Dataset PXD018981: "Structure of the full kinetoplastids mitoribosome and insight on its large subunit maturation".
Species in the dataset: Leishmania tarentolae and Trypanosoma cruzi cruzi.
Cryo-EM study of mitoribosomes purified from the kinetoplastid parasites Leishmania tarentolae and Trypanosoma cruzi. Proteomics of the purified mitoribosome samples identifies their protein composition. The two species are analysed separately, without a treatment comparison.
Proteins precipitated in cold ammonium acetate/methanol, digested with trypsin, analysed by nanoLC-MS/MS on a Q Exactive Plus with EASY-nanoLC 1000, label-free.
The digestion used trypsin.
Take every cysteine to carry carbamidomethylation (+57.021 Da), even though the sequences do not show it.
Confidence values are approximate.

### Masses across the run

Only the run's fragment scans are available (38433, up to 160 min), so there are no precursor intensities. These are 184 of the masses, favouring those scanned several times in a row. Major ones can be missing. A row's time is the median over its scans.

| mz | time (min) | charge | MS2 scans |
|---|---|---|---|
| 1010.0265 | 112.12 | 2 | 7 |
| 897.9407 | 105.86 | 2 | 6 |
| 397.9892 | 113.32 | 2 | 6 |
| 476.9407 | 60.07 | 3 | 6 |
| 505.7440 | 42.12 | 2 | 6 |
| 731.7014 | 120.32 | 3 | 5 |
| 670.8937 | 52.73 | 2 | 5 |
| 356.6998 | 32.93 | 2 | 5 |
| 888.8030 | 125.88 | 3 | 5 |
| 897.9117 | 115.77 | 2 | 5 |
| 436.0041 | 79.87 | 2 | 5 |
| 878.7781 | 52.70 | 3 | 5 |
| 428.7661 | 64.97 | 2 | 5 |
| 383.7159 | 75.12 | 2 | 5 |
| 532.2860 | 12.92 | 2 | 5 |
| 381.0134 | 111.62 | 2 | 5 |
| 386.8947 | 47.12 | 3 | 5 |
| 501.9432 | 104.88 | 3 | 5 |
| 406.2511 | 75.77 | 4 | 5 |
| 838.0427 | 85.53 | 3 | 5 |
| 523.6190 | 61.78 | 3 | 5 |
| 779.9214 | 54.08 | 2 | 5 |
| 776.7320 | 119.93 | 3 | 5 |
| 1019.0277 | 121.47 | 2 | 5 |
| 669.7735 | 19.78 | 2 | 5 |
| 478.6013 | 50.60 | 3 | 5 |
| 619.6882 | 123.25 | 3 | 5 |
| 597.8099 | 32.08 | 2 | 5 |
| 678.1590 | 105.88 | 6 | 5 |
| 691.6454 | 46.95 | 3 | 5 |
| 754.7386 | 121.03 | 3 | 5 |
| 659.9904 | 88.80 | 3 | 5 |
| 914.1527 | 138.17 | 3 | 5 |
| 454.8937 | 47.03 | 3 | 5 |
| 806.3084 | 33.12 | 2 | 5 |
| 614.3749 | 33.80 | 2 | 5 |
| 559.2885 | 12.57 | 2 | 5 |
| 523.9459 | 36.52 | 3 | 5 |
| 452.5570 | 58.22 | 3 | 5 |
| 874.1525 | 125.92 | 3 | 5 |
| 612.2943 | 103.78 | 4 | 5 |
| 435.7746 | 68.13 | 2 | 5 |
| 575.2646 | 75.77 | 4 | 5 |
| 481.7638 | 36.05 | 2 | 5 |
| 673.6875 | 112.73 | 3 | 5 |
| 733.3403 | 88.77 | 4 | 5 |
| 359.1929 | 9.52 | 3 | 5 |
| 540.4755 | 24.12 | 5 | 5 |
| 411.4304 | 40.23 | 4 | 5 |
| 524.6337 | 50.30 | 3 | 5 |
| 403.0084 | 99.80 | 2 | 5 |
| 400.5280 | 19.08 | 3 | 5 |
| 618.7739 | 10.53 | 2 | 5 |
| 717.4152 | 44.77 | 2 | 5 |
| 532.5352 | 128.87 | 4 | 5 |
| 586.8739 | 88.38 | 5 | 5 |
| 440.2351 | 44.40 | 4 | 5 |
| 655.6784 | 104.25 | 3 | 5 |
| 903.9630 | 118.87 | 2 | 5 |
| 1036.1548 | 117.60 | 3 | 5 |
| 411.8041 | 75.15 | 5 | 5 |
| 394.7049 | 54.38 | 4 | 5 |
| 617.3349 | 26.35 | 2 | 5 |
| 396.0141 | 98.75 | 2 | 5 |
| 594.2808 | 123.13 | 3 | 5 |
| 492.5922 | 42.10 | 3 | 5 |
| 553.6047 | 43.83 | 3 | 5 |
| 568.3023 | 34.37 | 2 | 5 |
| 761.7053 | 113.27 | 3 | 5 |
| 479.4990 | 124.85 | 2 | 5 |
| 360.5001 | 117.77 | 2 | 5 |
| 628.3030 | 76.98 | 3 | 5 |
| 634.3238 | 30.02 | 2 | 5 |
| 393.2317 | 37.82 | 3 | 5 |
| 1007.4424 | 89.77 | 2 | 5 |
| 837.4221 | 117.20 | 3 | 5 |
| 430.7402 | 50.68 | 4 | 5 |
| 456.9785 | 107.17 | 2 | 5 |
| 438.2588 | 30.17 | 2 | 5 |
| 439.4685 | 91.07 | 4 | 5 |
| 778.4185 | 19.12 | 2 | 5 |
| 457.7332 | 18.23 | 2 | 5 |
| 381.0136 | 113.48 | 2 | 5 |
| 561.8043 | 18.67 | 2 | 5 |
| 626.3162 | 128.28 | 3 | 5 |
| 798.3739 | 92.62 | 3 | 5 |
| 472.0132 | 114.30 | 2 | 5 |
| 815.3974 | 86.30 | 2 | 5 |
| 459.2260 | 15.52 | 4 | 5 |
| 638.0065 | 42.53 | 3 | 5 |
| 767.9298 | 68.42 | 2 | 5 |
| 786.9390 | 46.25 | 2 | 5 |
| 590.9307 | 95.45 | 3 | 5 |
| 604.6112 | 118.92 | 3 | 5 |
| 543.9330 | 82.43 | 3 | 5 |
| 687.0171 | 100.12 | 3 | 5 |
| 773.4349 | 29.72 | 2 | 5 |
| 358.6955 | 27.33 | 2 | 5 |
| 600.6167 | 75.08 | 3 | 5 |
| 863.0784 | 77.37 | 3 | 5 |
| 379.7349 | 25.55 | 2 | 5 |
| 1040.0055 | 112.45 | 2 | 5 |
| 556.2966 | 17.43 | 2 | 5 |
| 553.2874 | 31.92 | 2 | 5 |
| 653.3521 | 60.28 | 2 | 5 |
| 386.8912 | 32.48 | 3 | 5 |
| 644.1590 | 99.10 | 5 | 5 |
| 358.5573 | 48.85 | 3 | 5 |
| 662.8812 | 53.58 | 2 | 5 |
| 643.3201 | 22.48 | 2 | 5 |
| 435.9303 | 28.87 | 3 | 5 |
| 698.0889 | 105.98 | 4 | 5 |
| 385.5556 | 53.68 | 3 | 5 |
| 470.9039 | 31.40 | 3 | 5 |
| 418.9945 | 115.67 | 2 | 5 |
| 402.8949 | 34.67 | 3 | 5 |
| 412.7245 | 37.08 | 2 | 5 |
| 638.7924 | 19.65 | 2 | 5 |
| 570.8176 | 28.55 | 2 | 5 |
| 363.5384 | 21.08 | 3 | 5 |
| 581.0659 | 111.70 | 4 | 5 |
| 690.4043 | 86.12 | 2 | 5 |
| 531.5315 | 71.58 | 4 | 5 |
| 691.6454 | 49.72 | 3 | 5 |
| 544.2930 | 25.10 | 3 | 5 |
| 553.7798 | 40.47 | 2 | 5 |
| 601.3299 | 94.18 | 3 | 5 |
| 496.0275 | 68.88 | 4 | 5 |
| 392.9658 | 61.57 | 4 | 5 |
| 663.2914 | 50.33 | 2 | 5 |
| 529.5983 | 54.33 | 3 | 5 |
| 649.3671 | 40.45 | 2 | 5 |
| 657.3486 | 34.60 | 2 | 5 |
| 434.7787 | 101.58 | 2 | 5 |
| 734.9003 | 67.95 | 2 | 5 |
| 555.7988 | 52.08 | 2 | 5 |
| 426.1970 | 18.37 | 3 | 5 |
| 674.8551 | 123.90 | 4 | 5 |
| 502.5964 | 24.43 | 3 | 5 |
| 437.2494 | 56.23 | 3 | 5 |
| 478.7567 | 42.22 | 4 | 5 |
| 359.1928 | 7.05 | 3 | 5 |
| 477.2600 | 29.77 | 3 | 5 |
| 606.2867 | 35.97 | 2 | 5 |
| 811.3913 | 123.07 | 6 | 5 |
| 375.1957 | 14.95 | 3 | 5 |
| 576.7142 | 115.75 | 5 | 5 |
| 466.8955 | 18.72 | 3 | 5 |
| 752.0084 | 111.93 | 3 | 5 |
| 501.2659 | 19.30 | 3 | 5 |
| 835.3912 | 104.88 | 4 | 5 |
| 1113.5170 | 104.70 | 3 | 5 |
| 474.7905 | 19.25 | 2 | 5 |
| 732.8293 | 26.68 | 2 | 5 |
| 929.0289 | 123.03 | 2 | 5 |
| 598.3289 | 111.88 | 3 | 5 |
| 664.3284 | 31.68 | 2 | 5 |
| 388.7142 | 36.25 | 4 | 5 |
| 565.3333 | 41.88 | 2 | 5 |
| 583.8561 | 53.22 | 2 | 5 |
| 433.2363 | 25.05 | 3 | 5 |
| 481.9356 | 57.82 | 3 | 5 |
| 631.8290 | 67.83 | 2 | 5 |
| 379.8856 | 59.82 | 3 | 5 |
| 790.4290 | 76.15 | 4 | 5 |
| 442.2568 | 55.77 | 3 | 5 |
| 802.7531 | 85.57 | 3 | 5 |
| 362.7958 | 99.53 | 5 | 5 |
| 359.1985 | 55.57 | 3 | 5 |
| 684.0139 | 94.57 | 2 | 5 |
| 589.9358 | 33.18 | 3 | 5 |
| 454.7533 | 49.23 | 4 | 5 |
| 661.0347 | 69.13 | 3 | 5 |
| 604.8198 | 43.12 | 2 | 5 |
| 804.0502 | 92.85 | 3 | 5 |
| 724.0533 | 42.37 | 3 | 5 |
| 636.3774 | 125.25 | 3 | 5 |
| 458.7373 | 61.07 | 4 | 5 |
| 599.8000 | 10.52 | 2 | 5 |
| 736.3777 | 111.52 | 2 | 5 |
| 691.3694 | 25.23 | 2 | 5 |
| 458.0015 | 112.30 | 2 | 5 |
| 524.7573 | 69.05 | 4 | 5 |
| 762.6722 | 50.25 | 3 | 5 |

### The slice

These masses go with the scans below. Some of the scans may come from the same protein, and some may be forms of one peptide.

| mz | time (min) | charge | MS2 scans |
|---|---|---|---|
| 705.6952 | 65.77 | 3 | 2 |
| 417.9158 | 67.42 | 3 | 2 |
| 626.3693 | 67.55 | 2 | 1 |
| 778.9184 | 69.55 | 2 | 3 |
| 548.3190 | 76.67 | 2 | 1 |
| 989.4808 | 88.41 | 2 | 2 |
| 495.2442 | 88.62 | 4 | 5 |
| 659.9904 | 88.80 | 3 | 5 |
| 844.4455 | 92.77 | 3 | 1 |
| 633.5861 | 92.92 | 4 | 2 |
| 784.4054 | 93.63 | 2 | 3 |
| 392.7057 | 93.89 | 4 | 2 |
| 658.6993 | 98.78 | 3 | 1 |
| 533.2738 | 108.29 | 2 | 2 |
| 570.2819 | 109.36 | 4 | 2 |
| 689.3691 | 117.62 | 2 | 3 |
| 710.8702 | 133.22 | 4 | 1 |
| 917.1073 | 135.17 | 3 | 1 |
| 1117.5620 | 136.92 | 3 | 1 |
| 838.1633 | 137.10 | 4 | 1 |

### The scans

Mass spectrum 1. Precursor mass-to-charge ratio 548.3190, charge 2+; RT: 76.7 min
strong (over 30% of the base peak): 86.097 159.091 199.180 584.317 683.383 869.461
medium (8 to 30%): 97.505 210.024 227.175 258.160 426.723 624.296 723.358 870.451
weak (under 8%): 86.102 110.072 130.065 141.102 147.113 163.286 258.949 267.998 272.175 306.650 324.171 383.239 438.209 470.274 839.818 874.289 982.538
What each peak is:
86.10: immonium L/I
199.18: a2
159.09: immonium W
869.46: y7
683.38: y6
584.32: y5
227.18: b2
426.72: y7-NH3²⁺
110.07: immonium H
982.54: y8
383.24: y3
470.27: y4
147.11: y1
438.21: internal-VNSH
Top candidate: LLWVNSHVK
Certainty: 99%
Source protein: Ribosomal protein S9 (C4B63_16g106, A0A2V2VLI4, Trypanosoma cruzi)

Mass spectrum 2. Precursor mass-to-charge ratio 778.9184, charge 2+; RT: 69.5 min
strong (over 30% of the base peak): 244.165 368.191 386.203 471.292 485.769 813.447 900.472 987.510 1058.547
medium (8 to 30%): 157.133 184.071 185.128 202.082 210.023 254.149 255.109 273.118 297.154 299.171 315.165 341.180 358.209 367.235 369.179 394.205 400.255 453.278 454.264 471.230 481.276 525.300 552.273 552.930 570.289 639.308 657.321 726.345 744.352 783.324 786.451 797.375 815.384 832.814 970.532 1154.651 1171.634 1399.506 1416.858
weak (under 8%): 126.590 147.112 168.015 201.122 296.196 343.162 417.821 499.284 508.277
What each peak is:
1058.55: y12
987.51: y11
244.17: y2
813.45: y9
386.20: b4
368.19: b4-H2O
900.47: y10
471.29: y5
185.13: b2
202.08: internal-NS
299.17: b3
157.13: a2
315.17: internal-NSL
1171.63: y13
358.21: a4
400.26: y4
481.28: b5-H2O
369.18: b4-NH3
254.15: internal-GVP
255.11: internal-ANS-H2O
454.26: y5-NH3
184.07: internal-NS-H2O
297.15: internal-NSL-H2O
273.12: internal-ANS
201.12: internal-SL
343.16: internal-ASSP
499.28: b5
147.11: y1
Top candidate: LANSLASSPSGTAGVPK
Certainty: 99%
Source protein: Ribosomal protein S9 (C4B63_16g106, A0A2V2VLI4, Trypanosoma cruzi)

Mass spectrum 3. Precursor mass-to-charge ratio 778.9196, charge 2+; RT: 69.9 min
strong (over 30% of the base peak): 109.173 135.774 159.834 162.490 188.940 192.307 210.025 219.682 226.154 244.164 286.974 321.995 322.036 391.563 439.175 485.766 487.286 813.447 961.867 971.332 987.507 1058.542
The same precursor as scan 2 and at about the same time. Shared peaks include that scan's y2, y9, y11 and y12.
What each peak is:
987.51: y11
1058.54: y12
813.45: y9
226.15: y2-H2O
244.16: y2
Top candidate: LANSLASSPSGTAGVPK
Certainty: 90%
Source protein: Ribosomal protein S9 (C4B63_16g106, A0A2V2VLI4, Trypanosoma cruzi)

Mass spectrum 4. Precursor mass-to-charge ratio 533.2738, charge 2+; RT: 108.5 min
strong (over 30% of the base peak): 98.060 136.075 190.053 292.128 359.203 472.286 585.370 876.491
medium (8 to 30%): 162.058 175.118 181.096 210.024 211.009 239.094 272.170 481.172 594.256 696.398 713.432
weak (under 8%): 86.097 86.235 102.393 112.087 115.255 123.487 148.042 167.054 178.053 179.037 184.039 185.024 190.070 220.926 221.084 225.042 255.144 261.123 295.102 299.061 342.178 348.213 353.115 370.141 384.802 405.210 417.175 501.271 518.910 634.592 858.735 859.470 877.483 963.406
What each peak is:
190.05: b1
876.49: y7
585.37: y5
292.13: internal-YQ
359.20: y3
472.29: y4
136.08: immonium Y
713.43: y6
272.17: y2
175.12: y1
481.17: b3
594.26: b4
696.40: y6-NH3
162.06: a1
255.14: y2-NH3
405.21: internal-YQL
501.27: p-CH4SO²⁺
353.12: b2
417.18: b3-CH4SO
86.10: immonium L/I
342.18: y3-NH3
348.21: y6-H2O²⁺
859.47: y7-NH3
112.09: immonium R-NH3
Top candidate: [Acetyl]-M[Oxidation]YQLLSPR
Certainty: 99%
Source protein: Ribosomal protein S9 (C4B63_16g106, A0A2V2VLI4, Trypanosoma cruzi)

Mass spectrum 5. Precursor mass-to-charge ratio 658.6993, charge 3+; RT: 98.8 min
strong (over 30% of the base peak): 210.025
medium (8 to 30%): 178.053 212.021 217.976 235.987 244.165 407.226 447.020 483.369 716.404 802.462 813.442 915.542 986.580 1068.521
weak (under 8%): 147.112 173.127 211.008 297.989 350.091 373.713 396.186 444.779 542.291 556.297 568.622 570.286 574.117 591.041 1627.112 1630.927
What each peak is:
813.44: y9
802.46: b7
244.17: y2
915.54: b8
986.58: b9
716.40: y8
407.23: y9²⁺
147.11: y1
Top candidate: LFRLANSLASSPSGTAGVPK with an M+1 precursor
Certainty: 90%
Source protein: Ribosomal protein S9 (C4B63_16g106, A0A2V2VLI4, Trypanosoma cruzi)

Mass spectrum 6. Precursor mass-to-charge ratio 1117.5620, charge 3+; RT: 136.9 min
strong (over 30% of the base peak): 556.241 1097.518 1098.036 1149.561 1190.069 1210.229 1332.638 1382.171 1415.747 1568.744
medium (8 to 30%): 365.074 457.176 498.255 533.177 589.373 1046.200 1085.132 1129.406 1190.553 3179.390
What each peak is:
1332.64: y23²⁺
1097.52: y18²⁺
1190.07: y20²⁺
1382.17: y24²⁺
498.26: b5-H2O
Top candidate: TITAEAVGLDNAPGHYTNFLDWMGRLTETR with an M+1 precursor
Certainty: 60%
Close rivals: another sequence or form (40%)
Source protein: Ribosomal protein S9 (C4B63_16g106, A0A2V2VLI4, Trypanosoma cruzi), if the peptide is right

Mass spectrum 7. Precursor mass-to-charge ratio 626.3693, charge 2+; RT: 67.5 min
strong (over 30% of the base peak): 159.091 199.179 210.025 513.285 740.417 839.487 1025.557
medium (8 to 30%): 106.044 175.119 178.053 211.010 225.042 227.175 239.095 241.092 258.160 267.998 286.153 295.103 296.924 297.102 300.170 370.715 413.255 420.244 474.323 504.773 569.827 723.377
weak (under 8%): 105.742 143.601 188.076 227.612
Compared with scan 1, the neutral mass is about 156.10 Da heavier. The peaks in common include that scan's b2. Moved by the same mass: that scan's y5 to 740.42 (y6 here), y6 to 839.49 (y7 here), y7 to 1025.56 (y8 here).
What each peak is:
159.09: immonium W
513.29: y8²⁺
740.42: y6
1025.56: y8
839.49: y7
199.18: a2
227.18: b2
569.83: y9²⁺
175.12: y1
413.26: b3
258.16: internal-WV-CO
504.77: y8-NH3²⁺
420.24: y7²⁺
300.17: internal-LW
286.15: internal-WV
370.72: y6²⁺
Top candidate: LLWVNSHVKR
Certainty: 99%
Source protein: Ribosomal protein S9 (C4B63_16g106, A0A2V2VLI4, Trypanosoma cruzi)

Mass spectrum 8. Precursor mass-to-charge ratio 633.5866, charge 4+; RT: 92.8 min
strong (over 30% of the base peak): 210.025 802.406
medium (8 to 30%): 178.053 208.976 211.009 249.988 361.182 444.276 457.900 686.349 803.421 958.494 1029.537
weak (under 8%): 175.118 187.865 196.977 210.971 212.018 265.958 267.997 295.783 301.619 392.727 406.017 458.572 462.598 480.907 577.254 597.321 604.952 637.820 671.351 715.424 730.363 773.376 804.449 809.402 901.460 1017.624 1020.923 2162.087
What each peak is:
802.41: y7
686.35: y14²⁺
361.18: y3
457.90: y14³⁺
1029.54: y10
958.49: y9
175.12: y1
773.38: y16²⁺
577.25: y5
637.82: y13²⁺
392.73: b7-H2O²⁺
715.42: b6
901.46: y8
Top candidate: LFRLANSLASSPSGTAGVPKTDGER
Certainty: 90%
Source protein: Ribosomal protein S9 (C4B63_16g106, A0A2V2VLI4, Trypanosoma cruzi)

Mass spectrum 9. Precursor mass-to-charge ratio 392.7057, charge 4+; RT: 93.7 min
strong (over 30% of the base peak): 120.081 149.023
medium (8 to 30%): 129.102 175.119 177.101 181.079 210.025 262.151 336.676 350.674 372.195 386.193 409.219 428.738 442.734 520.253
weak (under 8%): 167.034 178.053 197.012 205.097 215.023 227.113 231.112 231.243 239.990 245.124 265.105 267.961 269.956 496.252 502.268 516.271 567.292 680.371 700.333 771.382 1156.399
What each peak is:
120.08: immonium F
350.67: b6²⁺
262.15: y2
409.22: y3
520.25: y4-NH3
386.19: b7²⁺
442.73: b8²⁺
175.12: y1
177.10: a2
245.12: y2-NH3
771.38: b7
516.27: b9²⁺
496.25: internal-KTEH
205.10: b2
700.33: b6
Top candidate: GFKTEHALFQFSR
Certainty: 99%
Source protein: Ribosomal protein S9 (C4B63_16g106, A0A2V2VLI4, Trypanosoma cruzi)

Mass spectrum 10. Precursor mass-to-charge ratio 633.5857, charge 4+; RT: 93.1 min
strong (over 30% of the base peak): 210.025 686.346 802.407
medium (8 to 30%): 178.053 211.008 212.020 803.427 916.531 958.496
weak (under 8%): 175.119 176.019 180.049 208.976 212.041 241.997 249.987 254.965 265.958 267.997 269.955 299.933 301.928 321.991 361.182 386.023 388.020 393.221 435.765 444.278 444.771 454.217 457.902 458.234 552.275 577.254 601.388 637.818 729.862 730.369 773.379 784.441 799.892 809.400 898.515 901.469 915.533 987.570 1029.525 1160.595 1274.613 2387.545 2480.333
The same precursor as scan 8 and at about the same time. Shared peaks include that scan's y7, y8, y9, y10, y13²⁺, y14²⁺, y14³⁺ and y16²⁺.
What each peak is:
802.41: y7
686.35: y14²⁺
958.50: y9
361.18: y3
773.38: y16²⁺
784.44: b7-H2O
1029.53: y10
637.82: y13²⁺
730.37: y15²⁺ 13C
393.22: b7-NH3²⁺
729.86: y15²⁺
915.53: b8
1274.61: y13
601.39: b5
799.89: y17-H2O²⁺
577.25: y5
901.47: y8
457.90: y14³⁺
898.52: b8-NH3
175.12: y1
Top candidate: LFRLANSLASSPSGTAGVPKTDGER
Certainty: 99%
Source protein: Ribosomal protein S9 (C4B63_16g106, A0A2V2VLI4, Trypanosoma cruzi)

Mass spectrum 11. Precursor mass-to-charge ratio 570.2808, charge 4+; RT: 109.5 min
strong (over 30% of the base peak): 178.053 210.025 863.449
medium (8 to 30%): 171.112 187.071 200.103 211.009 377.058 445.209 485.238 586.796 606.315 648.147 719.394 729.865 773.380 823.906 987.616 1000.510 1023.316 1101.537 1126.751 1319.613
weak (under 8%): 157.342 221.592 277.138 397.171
What each peak is:
863.45: y7
1000.51: y8
773.38: y14²⁺
729.87: y13²⁺
719.39: y5
606.32: y4
187.07: internal-GE
823.91: y15²⁺
200.10: internal-AQ
586.80: y10²⁺
171.11: b2
485.24: b5
397.17: b4-NH3
Top candidate: LGENAFTSSAQATHGSLFHFR
Certainty: 99%
Source protein: Ribosomal protein S9 (C4B63_16g106, A0A2V2VLI4, Trypanosoma cruzi)

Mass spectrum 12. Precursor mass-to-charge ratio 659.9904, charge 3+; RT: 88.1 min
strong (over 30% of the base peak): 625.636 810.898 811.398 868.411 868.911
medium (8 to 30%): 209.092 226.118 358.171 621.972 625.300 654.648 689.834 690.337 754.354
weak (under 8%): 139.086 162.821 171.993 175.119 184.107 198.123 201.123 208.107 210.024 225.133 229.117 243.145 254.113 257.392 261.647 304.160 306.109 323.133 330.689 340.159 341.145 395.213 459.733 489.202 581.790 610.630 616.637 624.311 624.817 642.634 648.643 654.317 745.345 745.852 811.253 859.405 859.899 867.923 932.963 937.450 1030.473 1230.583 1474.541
What each peak is:
868.91: y14²⁺ 13C
868.41: y14²⁺
811.40: y13²⁺ 13C
810.90: y13²⁺
754.35: y12²⁺
226.12: b2-NH3
690.34: y11²⁺ 13C
689.83: y11²⁺
621.97: y15³⁺
358.17: b3
175.12: y1
624.82: y10²⁺ 13C
243.15: b2
859.90: y14-NH3²⁺
654.32: p-NH3³⁺
624.31: y10²⁺
341.15: b3-NH3
459.73: y7²⁺
1030.47: y8-NH3
859.41: y14-H2O²⁺
1230.58: y10-NH3
340.16: b3-H2O
745.85: y12-H2O²⁺ 13C
745.35: y12-H2O²⁺
304.16: y2
201.12: internal-SI
330.69: y5²⁺
395.21: y6²⁺
229.12: internal-DI
489.20: internal-DIEM
225.13: b2-H2O
Top candidate: NKDIEMSIEEESLRER
Certainty: 99%
Source protein: Ribosomal protein S9 (C4B63_16g106, A0A2V2VLI4, Trypanosoma cruzi)

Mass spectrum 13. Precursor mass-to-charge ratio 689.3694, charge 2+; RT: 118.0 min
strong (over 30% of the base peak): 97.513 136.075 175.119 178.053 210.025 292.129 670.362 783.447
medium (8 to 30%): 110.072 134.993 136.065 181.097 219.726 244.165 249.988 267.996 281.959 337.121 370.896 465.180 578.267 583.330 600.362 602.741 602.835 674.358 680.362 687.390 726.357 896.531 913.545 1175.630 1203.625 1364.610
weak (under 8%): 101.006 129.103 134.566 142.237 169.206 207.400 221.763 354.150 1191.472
What each peak is:
136.08: immonium Y
292.13: internal-YQ
175.12: y1
783.45: y7-NH3
670.36: y6-NH3
583.33: y5-NH3
465.18: b3
578.27: b4
602.84: y10²⁺
1175.63: a10
680.36: p-H2O²⁺
337.12: b2
896.53: y8-NH3
687.39: y6
1203.63: b10
913.55: y8
600.36: y5
Top candidate: [Acetyl]-MYQLLSPRTAR
Certainty: 99%
Source protein: Ribosomal protein S9 (C4B63_16g106, A0A2V2VLI4, Trypanosoma cruzi)

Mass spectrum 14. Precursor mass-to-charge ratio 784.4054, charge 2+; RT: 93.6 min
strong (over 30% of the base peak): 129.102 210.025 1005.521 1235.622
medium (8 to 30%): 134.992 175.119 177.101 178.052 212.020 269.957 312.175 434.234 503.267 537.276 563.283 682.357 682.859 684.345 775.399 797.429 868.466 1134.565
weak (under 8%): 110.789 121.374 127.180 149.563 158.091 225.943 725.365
What each peak is:
1005.52: y8
1235.62: y10
868.47: y7
797.43: y6
1134.57: y9
682.86: y11²⁺ 13C
682.36: y11²⁺
684.35: y5
503.27: y8²⁺
434.23: b4
177.10: a2
537.28: y4
175.12: y1
775.40: p-H2O²⁺
563.28: b5
158.09: y1-NH3
Top candidate: GFKTEHALFQFSR
Certainty: 99%
Source protein: Ribosomal protein S9 (C4B63_16g106, A0A2V2VLI4, Trypanosoma cruzi)

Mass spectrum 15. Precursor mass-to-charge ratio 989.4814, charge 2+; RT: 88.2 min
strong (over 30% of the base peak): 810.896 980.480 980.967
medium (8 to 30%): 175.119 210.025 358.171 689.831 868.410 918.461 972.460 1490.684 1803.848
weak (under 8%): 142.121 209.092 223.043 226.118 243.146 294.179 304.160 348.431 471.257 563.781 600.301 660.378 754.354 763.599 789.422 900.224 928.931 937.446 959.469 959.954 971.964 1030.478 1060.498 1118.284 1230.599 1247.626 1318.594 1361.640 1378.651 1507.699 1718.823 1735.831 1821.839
Same neutral mass as scan 12, in a different charge state and at about the same time. Shared peaks include that scan's b2, b3, y1, y2, y11²⁺, y12²⁺, y13²⁺ and y14²⁺.
What each peak is:
980.97: p-NH3²⁺
810.90: y13²⁺
980.48: p-H2O²⁺
175.12: y1
868.41: y14²⁺
689.83: y11²⁺
358.17: b3
1803.85: b15
918.46: y7
1490.68: y12-NH3
1230.60: y10-NH3
600.30: b5
226.12: b2-NH3
1361.64: y11-NH3
1378.65: y11
1030.48: y8-NH3
1735.83: y14
660.38: y5
789.42: y6
1507.70: y12
304.16: y2
754.35: y12²⁺
1718.82: y14-NH3
1318.59: b11
1060.50: b9
1247.63: y10
471.26: b4
243.15: b2
Top candidate: NKDIEMSIEEESLRER
Certainty: 99%
Source protein: Ribosomal protein S9 (C4B63_16g106, A0A2V2VLI4, Trypanosoma cruzi)

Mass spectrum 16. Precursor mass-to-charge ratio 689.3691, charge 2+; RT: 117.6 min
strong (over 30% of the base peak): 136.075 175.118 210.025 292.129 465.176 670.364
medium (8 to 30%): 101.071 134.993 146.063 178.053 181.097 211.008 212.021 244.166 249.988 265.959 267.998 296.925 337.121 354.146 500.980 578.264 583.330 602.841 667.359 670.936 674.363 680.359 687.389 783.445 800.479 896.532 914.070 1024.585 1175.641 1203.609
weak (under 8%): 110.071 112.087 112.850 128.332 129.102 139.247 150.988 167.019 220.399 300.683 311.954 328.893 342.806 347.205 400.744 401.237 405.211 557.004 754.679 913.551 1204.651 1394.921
Same precursor as scan 13 and at about the same time. Shared peaks include scan 13's b2, b3, b4, b10, y1, y6, y8 and y10²⁺.
What each peak is:
136.08: immonium Y
292.13: internal-YQ
670.36: y6-NH3
175.12: y1
465.18: b3
783.45: y7-NH3
896.53: y8-NH3
578.26: b4
583.33: y5-NH3
680.36: p-H2O²⁺
337.12: b2
687.39: y6
602.84: y10²⁺
1024.59: y9-NH3
101.07: immonium Q
1203.61: b10
800.48: y7
146.06: a1
913.55: y8
400.74: y7²⁺
300.68: y5²⁺
347.21: y3
112.09: immonium R-NH3
405.21: internal-YQL
Top candidate: [Acetyl]-MYQLLSPRTAR
Certainty: 99%
Source protein: Ribosomal protein S9 (C4B63_16g106, A0A2V2VLI4, Trypanosoma cruzi)

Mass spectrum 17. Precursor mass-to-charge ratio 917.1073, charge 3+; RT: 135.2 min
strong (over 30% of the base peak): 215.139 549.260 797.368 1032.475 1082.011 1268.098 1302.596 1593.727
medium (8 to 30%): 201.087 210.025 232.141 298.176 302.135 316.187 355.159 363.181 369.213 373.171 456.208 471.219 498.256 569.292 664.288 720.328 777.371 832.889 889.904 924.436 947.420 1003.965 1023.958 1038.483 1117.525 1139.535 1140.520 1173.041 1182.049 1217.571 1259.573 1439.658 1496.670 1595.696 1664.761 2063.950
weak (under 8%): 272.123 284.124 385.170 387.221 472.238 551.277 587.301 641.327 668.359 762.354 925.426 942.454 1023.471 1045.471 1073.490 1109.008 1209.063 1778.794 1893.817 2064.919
What each peak is:
1593.73: y13
1032.48: y18²⁺
797.37: y13²⁺
549.26: y4
215.14: b2
1302.60: y10
1082.01: y19²⁺
1268.10: y23²⁺
1117.53: y20²⁺
1139.54: y9
373.17: internal-TAEA
947.42: y16²⁺
316.19: b3
302.14: internal-TAE
1217.57: y22²⁺
569.29: b6-H2O
889.90: y15²⁺
298.18: b3-H2O
1182.05: y21²⁺
664.29: y5
1003.97: y17²⁺
832.89: y14²⁺
720.33: y11²⁺
201.09: internal-AE
1023.96: y18-NH3²⁺
369.21: b4-H2O
1439.66: y11
232.14: y2
1038.48: y8
363.18: y3
1259.57: b23²⁺
2063.95: y18
1496.67: y12
498.26: b5-H2O
924.44: y7
1173.04: y21-H2O²⁺
777.37: y6
1664.76: y14
1073.49: y19-NH3²⁺
1778.79: y15
272.12: internal-AEA
1023.47: y18-H2O²⁺
668.36: b7-H2O
1109.01: y20-NH3²⁺
587.30: b6
387.22: b4
1893.82: y16
284.12: internal-TAE-H2O
1209.06: y22-NH3²⁺
Top candidate: TITAEAVGLDNAPGHYTNFLDWMGR
Certainty: 99%
Source protein: Ribosomal protein S9 (C4B63_16g106, A0A2V2VLI4, Trypanosoma cruzi)

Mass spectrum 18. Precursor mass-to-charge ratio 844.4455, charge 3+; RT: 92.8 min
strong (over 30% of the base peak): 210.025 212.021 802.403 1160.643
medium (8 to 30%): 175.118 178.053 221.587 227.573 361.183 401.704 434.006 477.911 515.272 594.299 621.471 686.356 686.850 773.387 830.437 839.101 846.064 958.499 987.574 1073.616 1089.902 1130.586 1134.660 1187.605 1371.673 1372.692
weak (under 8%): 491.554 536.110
The same neutral mass as scan 10, at another charge and at about the same time. Shared peaks include scan 10's y1, y3, y7, y9, y14²⁺ and y16²⁺.
What each peak is:
802.40: y7
1160.64: b11
958.50: y9
401.70: y7²⁺
1371.67: y14
1073.62: b10
361.18: y3
686.36: y14²⁺
1130.59: y11
1187.61: y12
773.39: y16²⁺
594.30: y12²⁺
515.27: y10²⁺
175.12: y1
Top candidate: LFRLANSLASSPSGTAGVPKTDGER
Certainty: 90%
Source protein: Ribosomal protein S9 (C4B63_16g106, A0A2V2VLI4, Trypanosoma cruzi)

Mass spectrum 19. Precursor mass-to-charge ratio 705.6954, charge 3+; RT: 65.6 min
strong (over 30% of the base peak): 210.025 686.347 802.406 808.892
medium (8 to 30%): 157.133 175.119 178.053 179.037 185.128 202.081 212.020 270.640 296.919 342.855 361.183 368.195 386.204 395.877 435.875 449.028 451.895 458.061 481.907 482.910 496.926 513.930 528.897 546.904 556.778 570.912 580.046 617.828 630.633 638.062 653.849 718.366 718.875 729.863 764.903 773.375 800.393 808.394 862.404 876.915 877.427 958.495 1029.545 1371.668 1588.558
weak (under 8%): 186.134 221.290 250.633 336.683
Against scan 10, the neutral mass is about 416.25 Da lighter. The peaks in common include that scan's y1, y3, y7, y9, y14²⁺, y15²⁺ and y16²⁺.
What each peak is:
802.41: y7
686.35: y14²⁺
808.89: y17²⁺
157.13: a2
185.13: b2
175.12: y1
361.18: y3
773.38: y16²⁺
368.20: b4-H2O
729.86: y15²⁺
386.20: b4
958.50: y9
186.13: b2 13C
Top candidate: LANSLASSPSGTAGVPKTDGER
Certainty: 99%
Source protein: Ribosomal protein S9 (C4B63_16g106, A0A2V2VLI4, Trypanosoma cruzi)

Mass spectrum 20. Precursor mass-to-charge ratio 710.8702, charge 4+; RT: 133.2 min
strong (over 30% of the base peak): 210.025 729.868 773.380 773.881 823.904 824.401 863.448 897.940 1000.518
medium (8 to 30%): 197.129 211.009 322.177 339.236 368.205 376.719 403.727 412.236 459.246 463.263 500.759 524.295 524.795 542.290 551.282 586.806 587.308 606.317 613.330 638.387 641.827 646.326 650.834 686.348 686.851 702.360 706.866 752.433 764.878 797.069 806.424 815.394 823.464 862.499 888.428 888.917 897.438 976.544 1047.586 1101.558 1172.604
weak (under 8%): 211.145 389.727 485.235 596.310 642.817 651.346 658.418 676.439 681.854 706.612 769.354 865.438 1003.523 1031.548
Relative to scan 11, this peptide measures about 562.36 Da heavier. Recurring here: that scan's y4, y7, y8, y10²⁺, y13²⁺, y14²⁺ and y15²⁺. Moved by the same mass: that scan's b5 to 1047.59 (b10 here).
What each peak is:
824.40: y15²⁺ 13C
823.90: y15²⁺
773.88: y14²⁺ 13C
773.38: y14²⁺
863.45: y7
897.94: y16²⁺ 13C
729.87: y13²⁺
1000.52: y8
1101.56: y9
897.44: y16²⁺
686.85: y12²⁺ 13C
1047.59: b10
806.42: y6
976.54: b9
686.35: y12²⁺
1172.60: y10
500.76: y8²⁺
322.18: b3
650.83: y11²⁺
459.25: y3
815.39: y15-NH3²⁺
764.88: y14-NH3²⁺
551.28: y9²⁺
706.87: p-NH3⁴⁺ 13C
339.24: internal-PLK
641.83: y11-H2O²⁺
638.39: internal-PLKLGE
197.13: a2
606.32: y4
524.30: b10²⁺
587.31: y10²⁺ 13C
586.81: y10²⁺
888.92: y16-NH3²⁺
702.36: y5-NH3
862.50: b8
888.43: y16-H2O²⁺
403.73: y6²⁺
706.61: p-NH3⁴⁺
676.44: b6
658.42: b6-H2O
211.15: internal-LP
Top candidate: [Gln->pyro-Glu]-QLPLKLGENAFTSSAQATHGSLFHFR
Certainty: 99%
Source protein: Ribosomal protein S9 (C4B63_16g106, A0A2V2VLI4, Trypanosoma cruzi)

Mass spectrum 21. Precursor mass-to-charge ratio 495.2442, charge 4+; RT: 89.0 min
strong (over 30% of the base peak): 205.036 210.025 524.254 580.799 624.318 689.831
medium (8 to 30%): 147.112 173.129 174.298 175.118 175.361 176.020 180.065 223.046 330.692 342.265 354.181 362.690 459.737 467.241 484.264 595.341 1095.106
Same neutral mass as scan 12, in a different charge state. Recurring here: that scan's y1, y5²⁺, y7²⁺, y10²⁺ and y11²⁺.
What each peak is:
524.25: y8²⁺
624.32: y10²⁺
580.80: y9²⁺
689.83: y11²⁺
330.69: y5²⁺
459.74: y7²⁺
175.12: y1
Top candidate: NKDIEMSIEEESLRER
Certainty: 90%
Source protein: Ribosomal protein S9 (C4B63_16g106, A0A2V2VLI4, Trypanosoma cruzi)

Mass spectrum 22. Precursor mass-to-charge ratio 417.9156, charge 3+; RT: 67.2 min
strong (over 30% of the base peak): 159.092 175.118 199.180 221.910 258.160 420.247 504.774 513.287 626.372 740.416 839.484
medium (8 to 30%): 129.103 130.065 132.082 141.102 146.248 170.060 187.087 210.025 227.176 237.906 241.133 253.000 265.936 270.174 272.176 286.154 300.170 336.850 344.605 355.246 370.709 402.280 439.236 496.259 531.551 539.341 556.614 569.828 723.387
The same neutral mass as scan 7, at another charge and at about the same time. Shared peaks include that scan's b2, y1, y6, y6²⁺, y7, y7²⁺, y8²⁺ and y9²⁺.
What each peak is:
740.42: y6
199.18: a2
513.29: y8²⁺
159.09: immonium W
504.77: y8-NH3²⁺
258.16: internal-WV-CO
420.25: y7²⁺
175.12: y1
839.48: y7
626.37: b5
539.34: y4
370.71: y6²⁺
402.28: y3
272.18: internal-LW-CO
286.15: internal-WV
569.83: y9²⁺
270.17: y4²⁺
227.18: b2
723.39: y6-NH3
300.17: internal-LW
Top candidate: LLWVNSHVKR
Certainty: 99%
Source protein: Ribosomal protein S9 (C4B63_16g106, A0A2V2VLI4, Trypanosoma cruzi)

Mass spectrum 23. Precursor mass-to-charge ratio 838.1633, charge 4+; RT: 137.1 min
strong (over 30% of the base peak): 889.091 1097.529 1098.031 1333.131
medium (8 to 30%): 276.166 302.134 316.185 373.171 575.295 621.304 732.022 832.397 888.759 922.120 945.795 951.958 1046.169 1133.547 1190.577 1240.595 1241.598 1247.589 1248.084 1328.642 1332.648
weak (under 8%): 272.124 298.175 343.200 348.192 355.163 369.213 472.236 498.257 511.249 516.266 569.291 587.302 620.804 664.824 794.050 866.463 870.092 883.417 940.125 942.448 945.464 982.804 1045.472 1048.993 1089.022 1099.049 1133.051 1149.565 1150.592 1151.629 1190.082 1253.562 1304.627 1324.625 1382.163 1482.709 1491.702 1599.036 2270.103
Relative to scan 17, this peptide measures about 600.32 Da heavier. Recurring here: scan 17's b3 and b6. Shifted by that mass, divided by the ion's charge: scan 17's y4 to 1149.57 (y9 here), y13²⁺ to 1097.53 (y18²⁺ here), y14²⁺ to 1133.05 (y19²⁺ here), y15²⁺ to 1190.08 (y20²⁺ here), y16²⁺ to 1247.59 (y21²⁺ here).
What each peak is:
1098.03: y18²⁺ 13C
1097.53: y18²⁺
1248.08: y21²⁺ 13C
276.17: y2
575.30: y9²⁺
1133.55: y19²⁺ 13C
1332.65: y23²⁺
945.80: y25³⁺ 13C
302.13: internal-TAE
316.19: b3
373.17: internal-TAEA
732.02: y18³⁺
1247.59: y21²⁺
951.96: y15²⁺
888.76: y23³⁺
1133.05: y19²⁺
272.12: internal-AEA
298.18: b3-H2O
945.46: y25³⁺
569.29: b6-H2O
1149.57: y9
1048.99: y17²⁺
498.26: b5-H2O
369.21: b4-H2O
587.30: b6
516.27: b5
1089.02: y18-NH3²⁺
1382.16: y24²⁺
1190.08: y20²⁺
Top candidate: TITAEAVGLDNAPGHYTNFLDWMGRLTETR
Certainty: 90%
Source protein: Ribosomal protein S9 (C4B63_16g106, A0A2V2VLI4, Trypanosoma cruzi)

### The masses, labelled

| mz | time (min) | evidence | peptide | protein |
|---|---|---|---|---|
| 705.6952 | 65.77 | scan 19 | LANSLASSPSGTAGVPKTDGER | Ribosomal protein S9 (A0A2V2VLI4) |
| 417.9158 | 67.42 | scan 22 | LLWVNSHVKR | Ribosomal protein S9 (A0A2V2VLI4) |
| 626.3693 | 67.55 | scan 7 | LLWVNSHVKR | Ribosomal protein S9 (A0A2V2VLI4) |
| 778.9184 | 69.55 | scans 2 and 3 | LANSLASSPSGTAGVPK | Ribosomal protein S9 (A0A2V2VLI4) |
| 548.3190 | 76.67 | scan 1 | LLWVNSHVK | Ribosomal protein S9 (A0A2V2VLI4) |
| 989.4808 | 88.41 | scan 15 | NKDIEMSIEEESLRER | Ribosomal protein S9 (A0A2V2VLI4) |
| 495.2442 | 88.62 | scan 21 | NKDIEMSIEEESLRER | Ribosomal protein S9 (A0A2V2VLI4) |
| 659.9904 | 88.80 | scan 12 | NKDIEMSIEEESLRER | Ribosomal protein S9 (A0A2V2VLI4) |
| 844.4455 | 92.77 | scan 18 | LFRLANSLASSPSGTAGVPKTDGER | Ribosomal protein S9 (A0A2V2VLI4) |
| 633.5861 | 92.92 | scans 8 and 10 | LFRLANSLASSPSGTAGVPKTDGER | Ribosomal protein S9 (A0A2V2VLI4) |
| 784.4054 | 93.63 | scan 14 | GFKTEHALFQFSR | Ribosomal protein S9 (A0A2V2VLI4) |
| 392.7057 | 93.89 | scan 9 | GFKTEHALFQFSR | Ribosomal protein S9 (A0A2V2VLI4) |
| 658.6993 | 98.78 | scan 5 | LFRLANSLASSPSGTAGVPK with an M+1 precursor | Ribosomal protein S9 (A0A2V2VLI4) |
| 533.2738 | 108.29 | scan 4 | [Acetyl]-M[Oxidation]YQLLSPR | Ribosomal protein S9 (A0A2V2VLI4) |
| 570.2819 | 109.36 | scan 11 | LGENAFTSSAQATHGSLFHFR | Ribosomal protein S9 (A0A2V2VLI4) |
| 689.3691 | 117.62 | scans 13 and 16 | [Acetyl]-MYQLLSPRTAR | Ribosomal protein S9 (A0A2V2VLI4) |
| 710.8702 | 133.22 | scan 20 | [Gln->pyro-Glu]-QLPLKLGENAFTSSAQATHGSLFHFR | Ribosomal protein S9 (A0A2V2VLI4) |
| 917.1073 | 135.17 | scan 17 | TITAEAVGLDNAPGHYTNFLDWMGR | Ribosomal protein S9 (A0A2V2VLI4) |
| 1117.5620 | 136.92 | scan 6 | TITAEAVGLDNAPGHYTNFLDWMGRLTETR with an M+1 precursor (uncertain) | Ribosomal protein S9 (A0A2V2VLI4), if the peptide is right |
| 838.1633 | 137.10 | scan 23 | TITAEAVGLDNAPGHYTNFLDWMGRLTETR | Ribosomal protein S9 (A0A2V2VLI4) |

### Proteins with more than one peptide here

- Scans 1, 2, 3, 4, 5, 7, 8, 9, 10, 11, 12, 13, 14, 15, 16, 17, 18, 19, 20, 21, 22 and 23: 14 peptides of Ribosomal protein S9 (C4B63_16g106, A0A2V2VLI4, Trypanosoma cruzi). These scans cover residues 1-11, 15-91 and 196-238 of its 445 residues. Scan 6 may belong here too.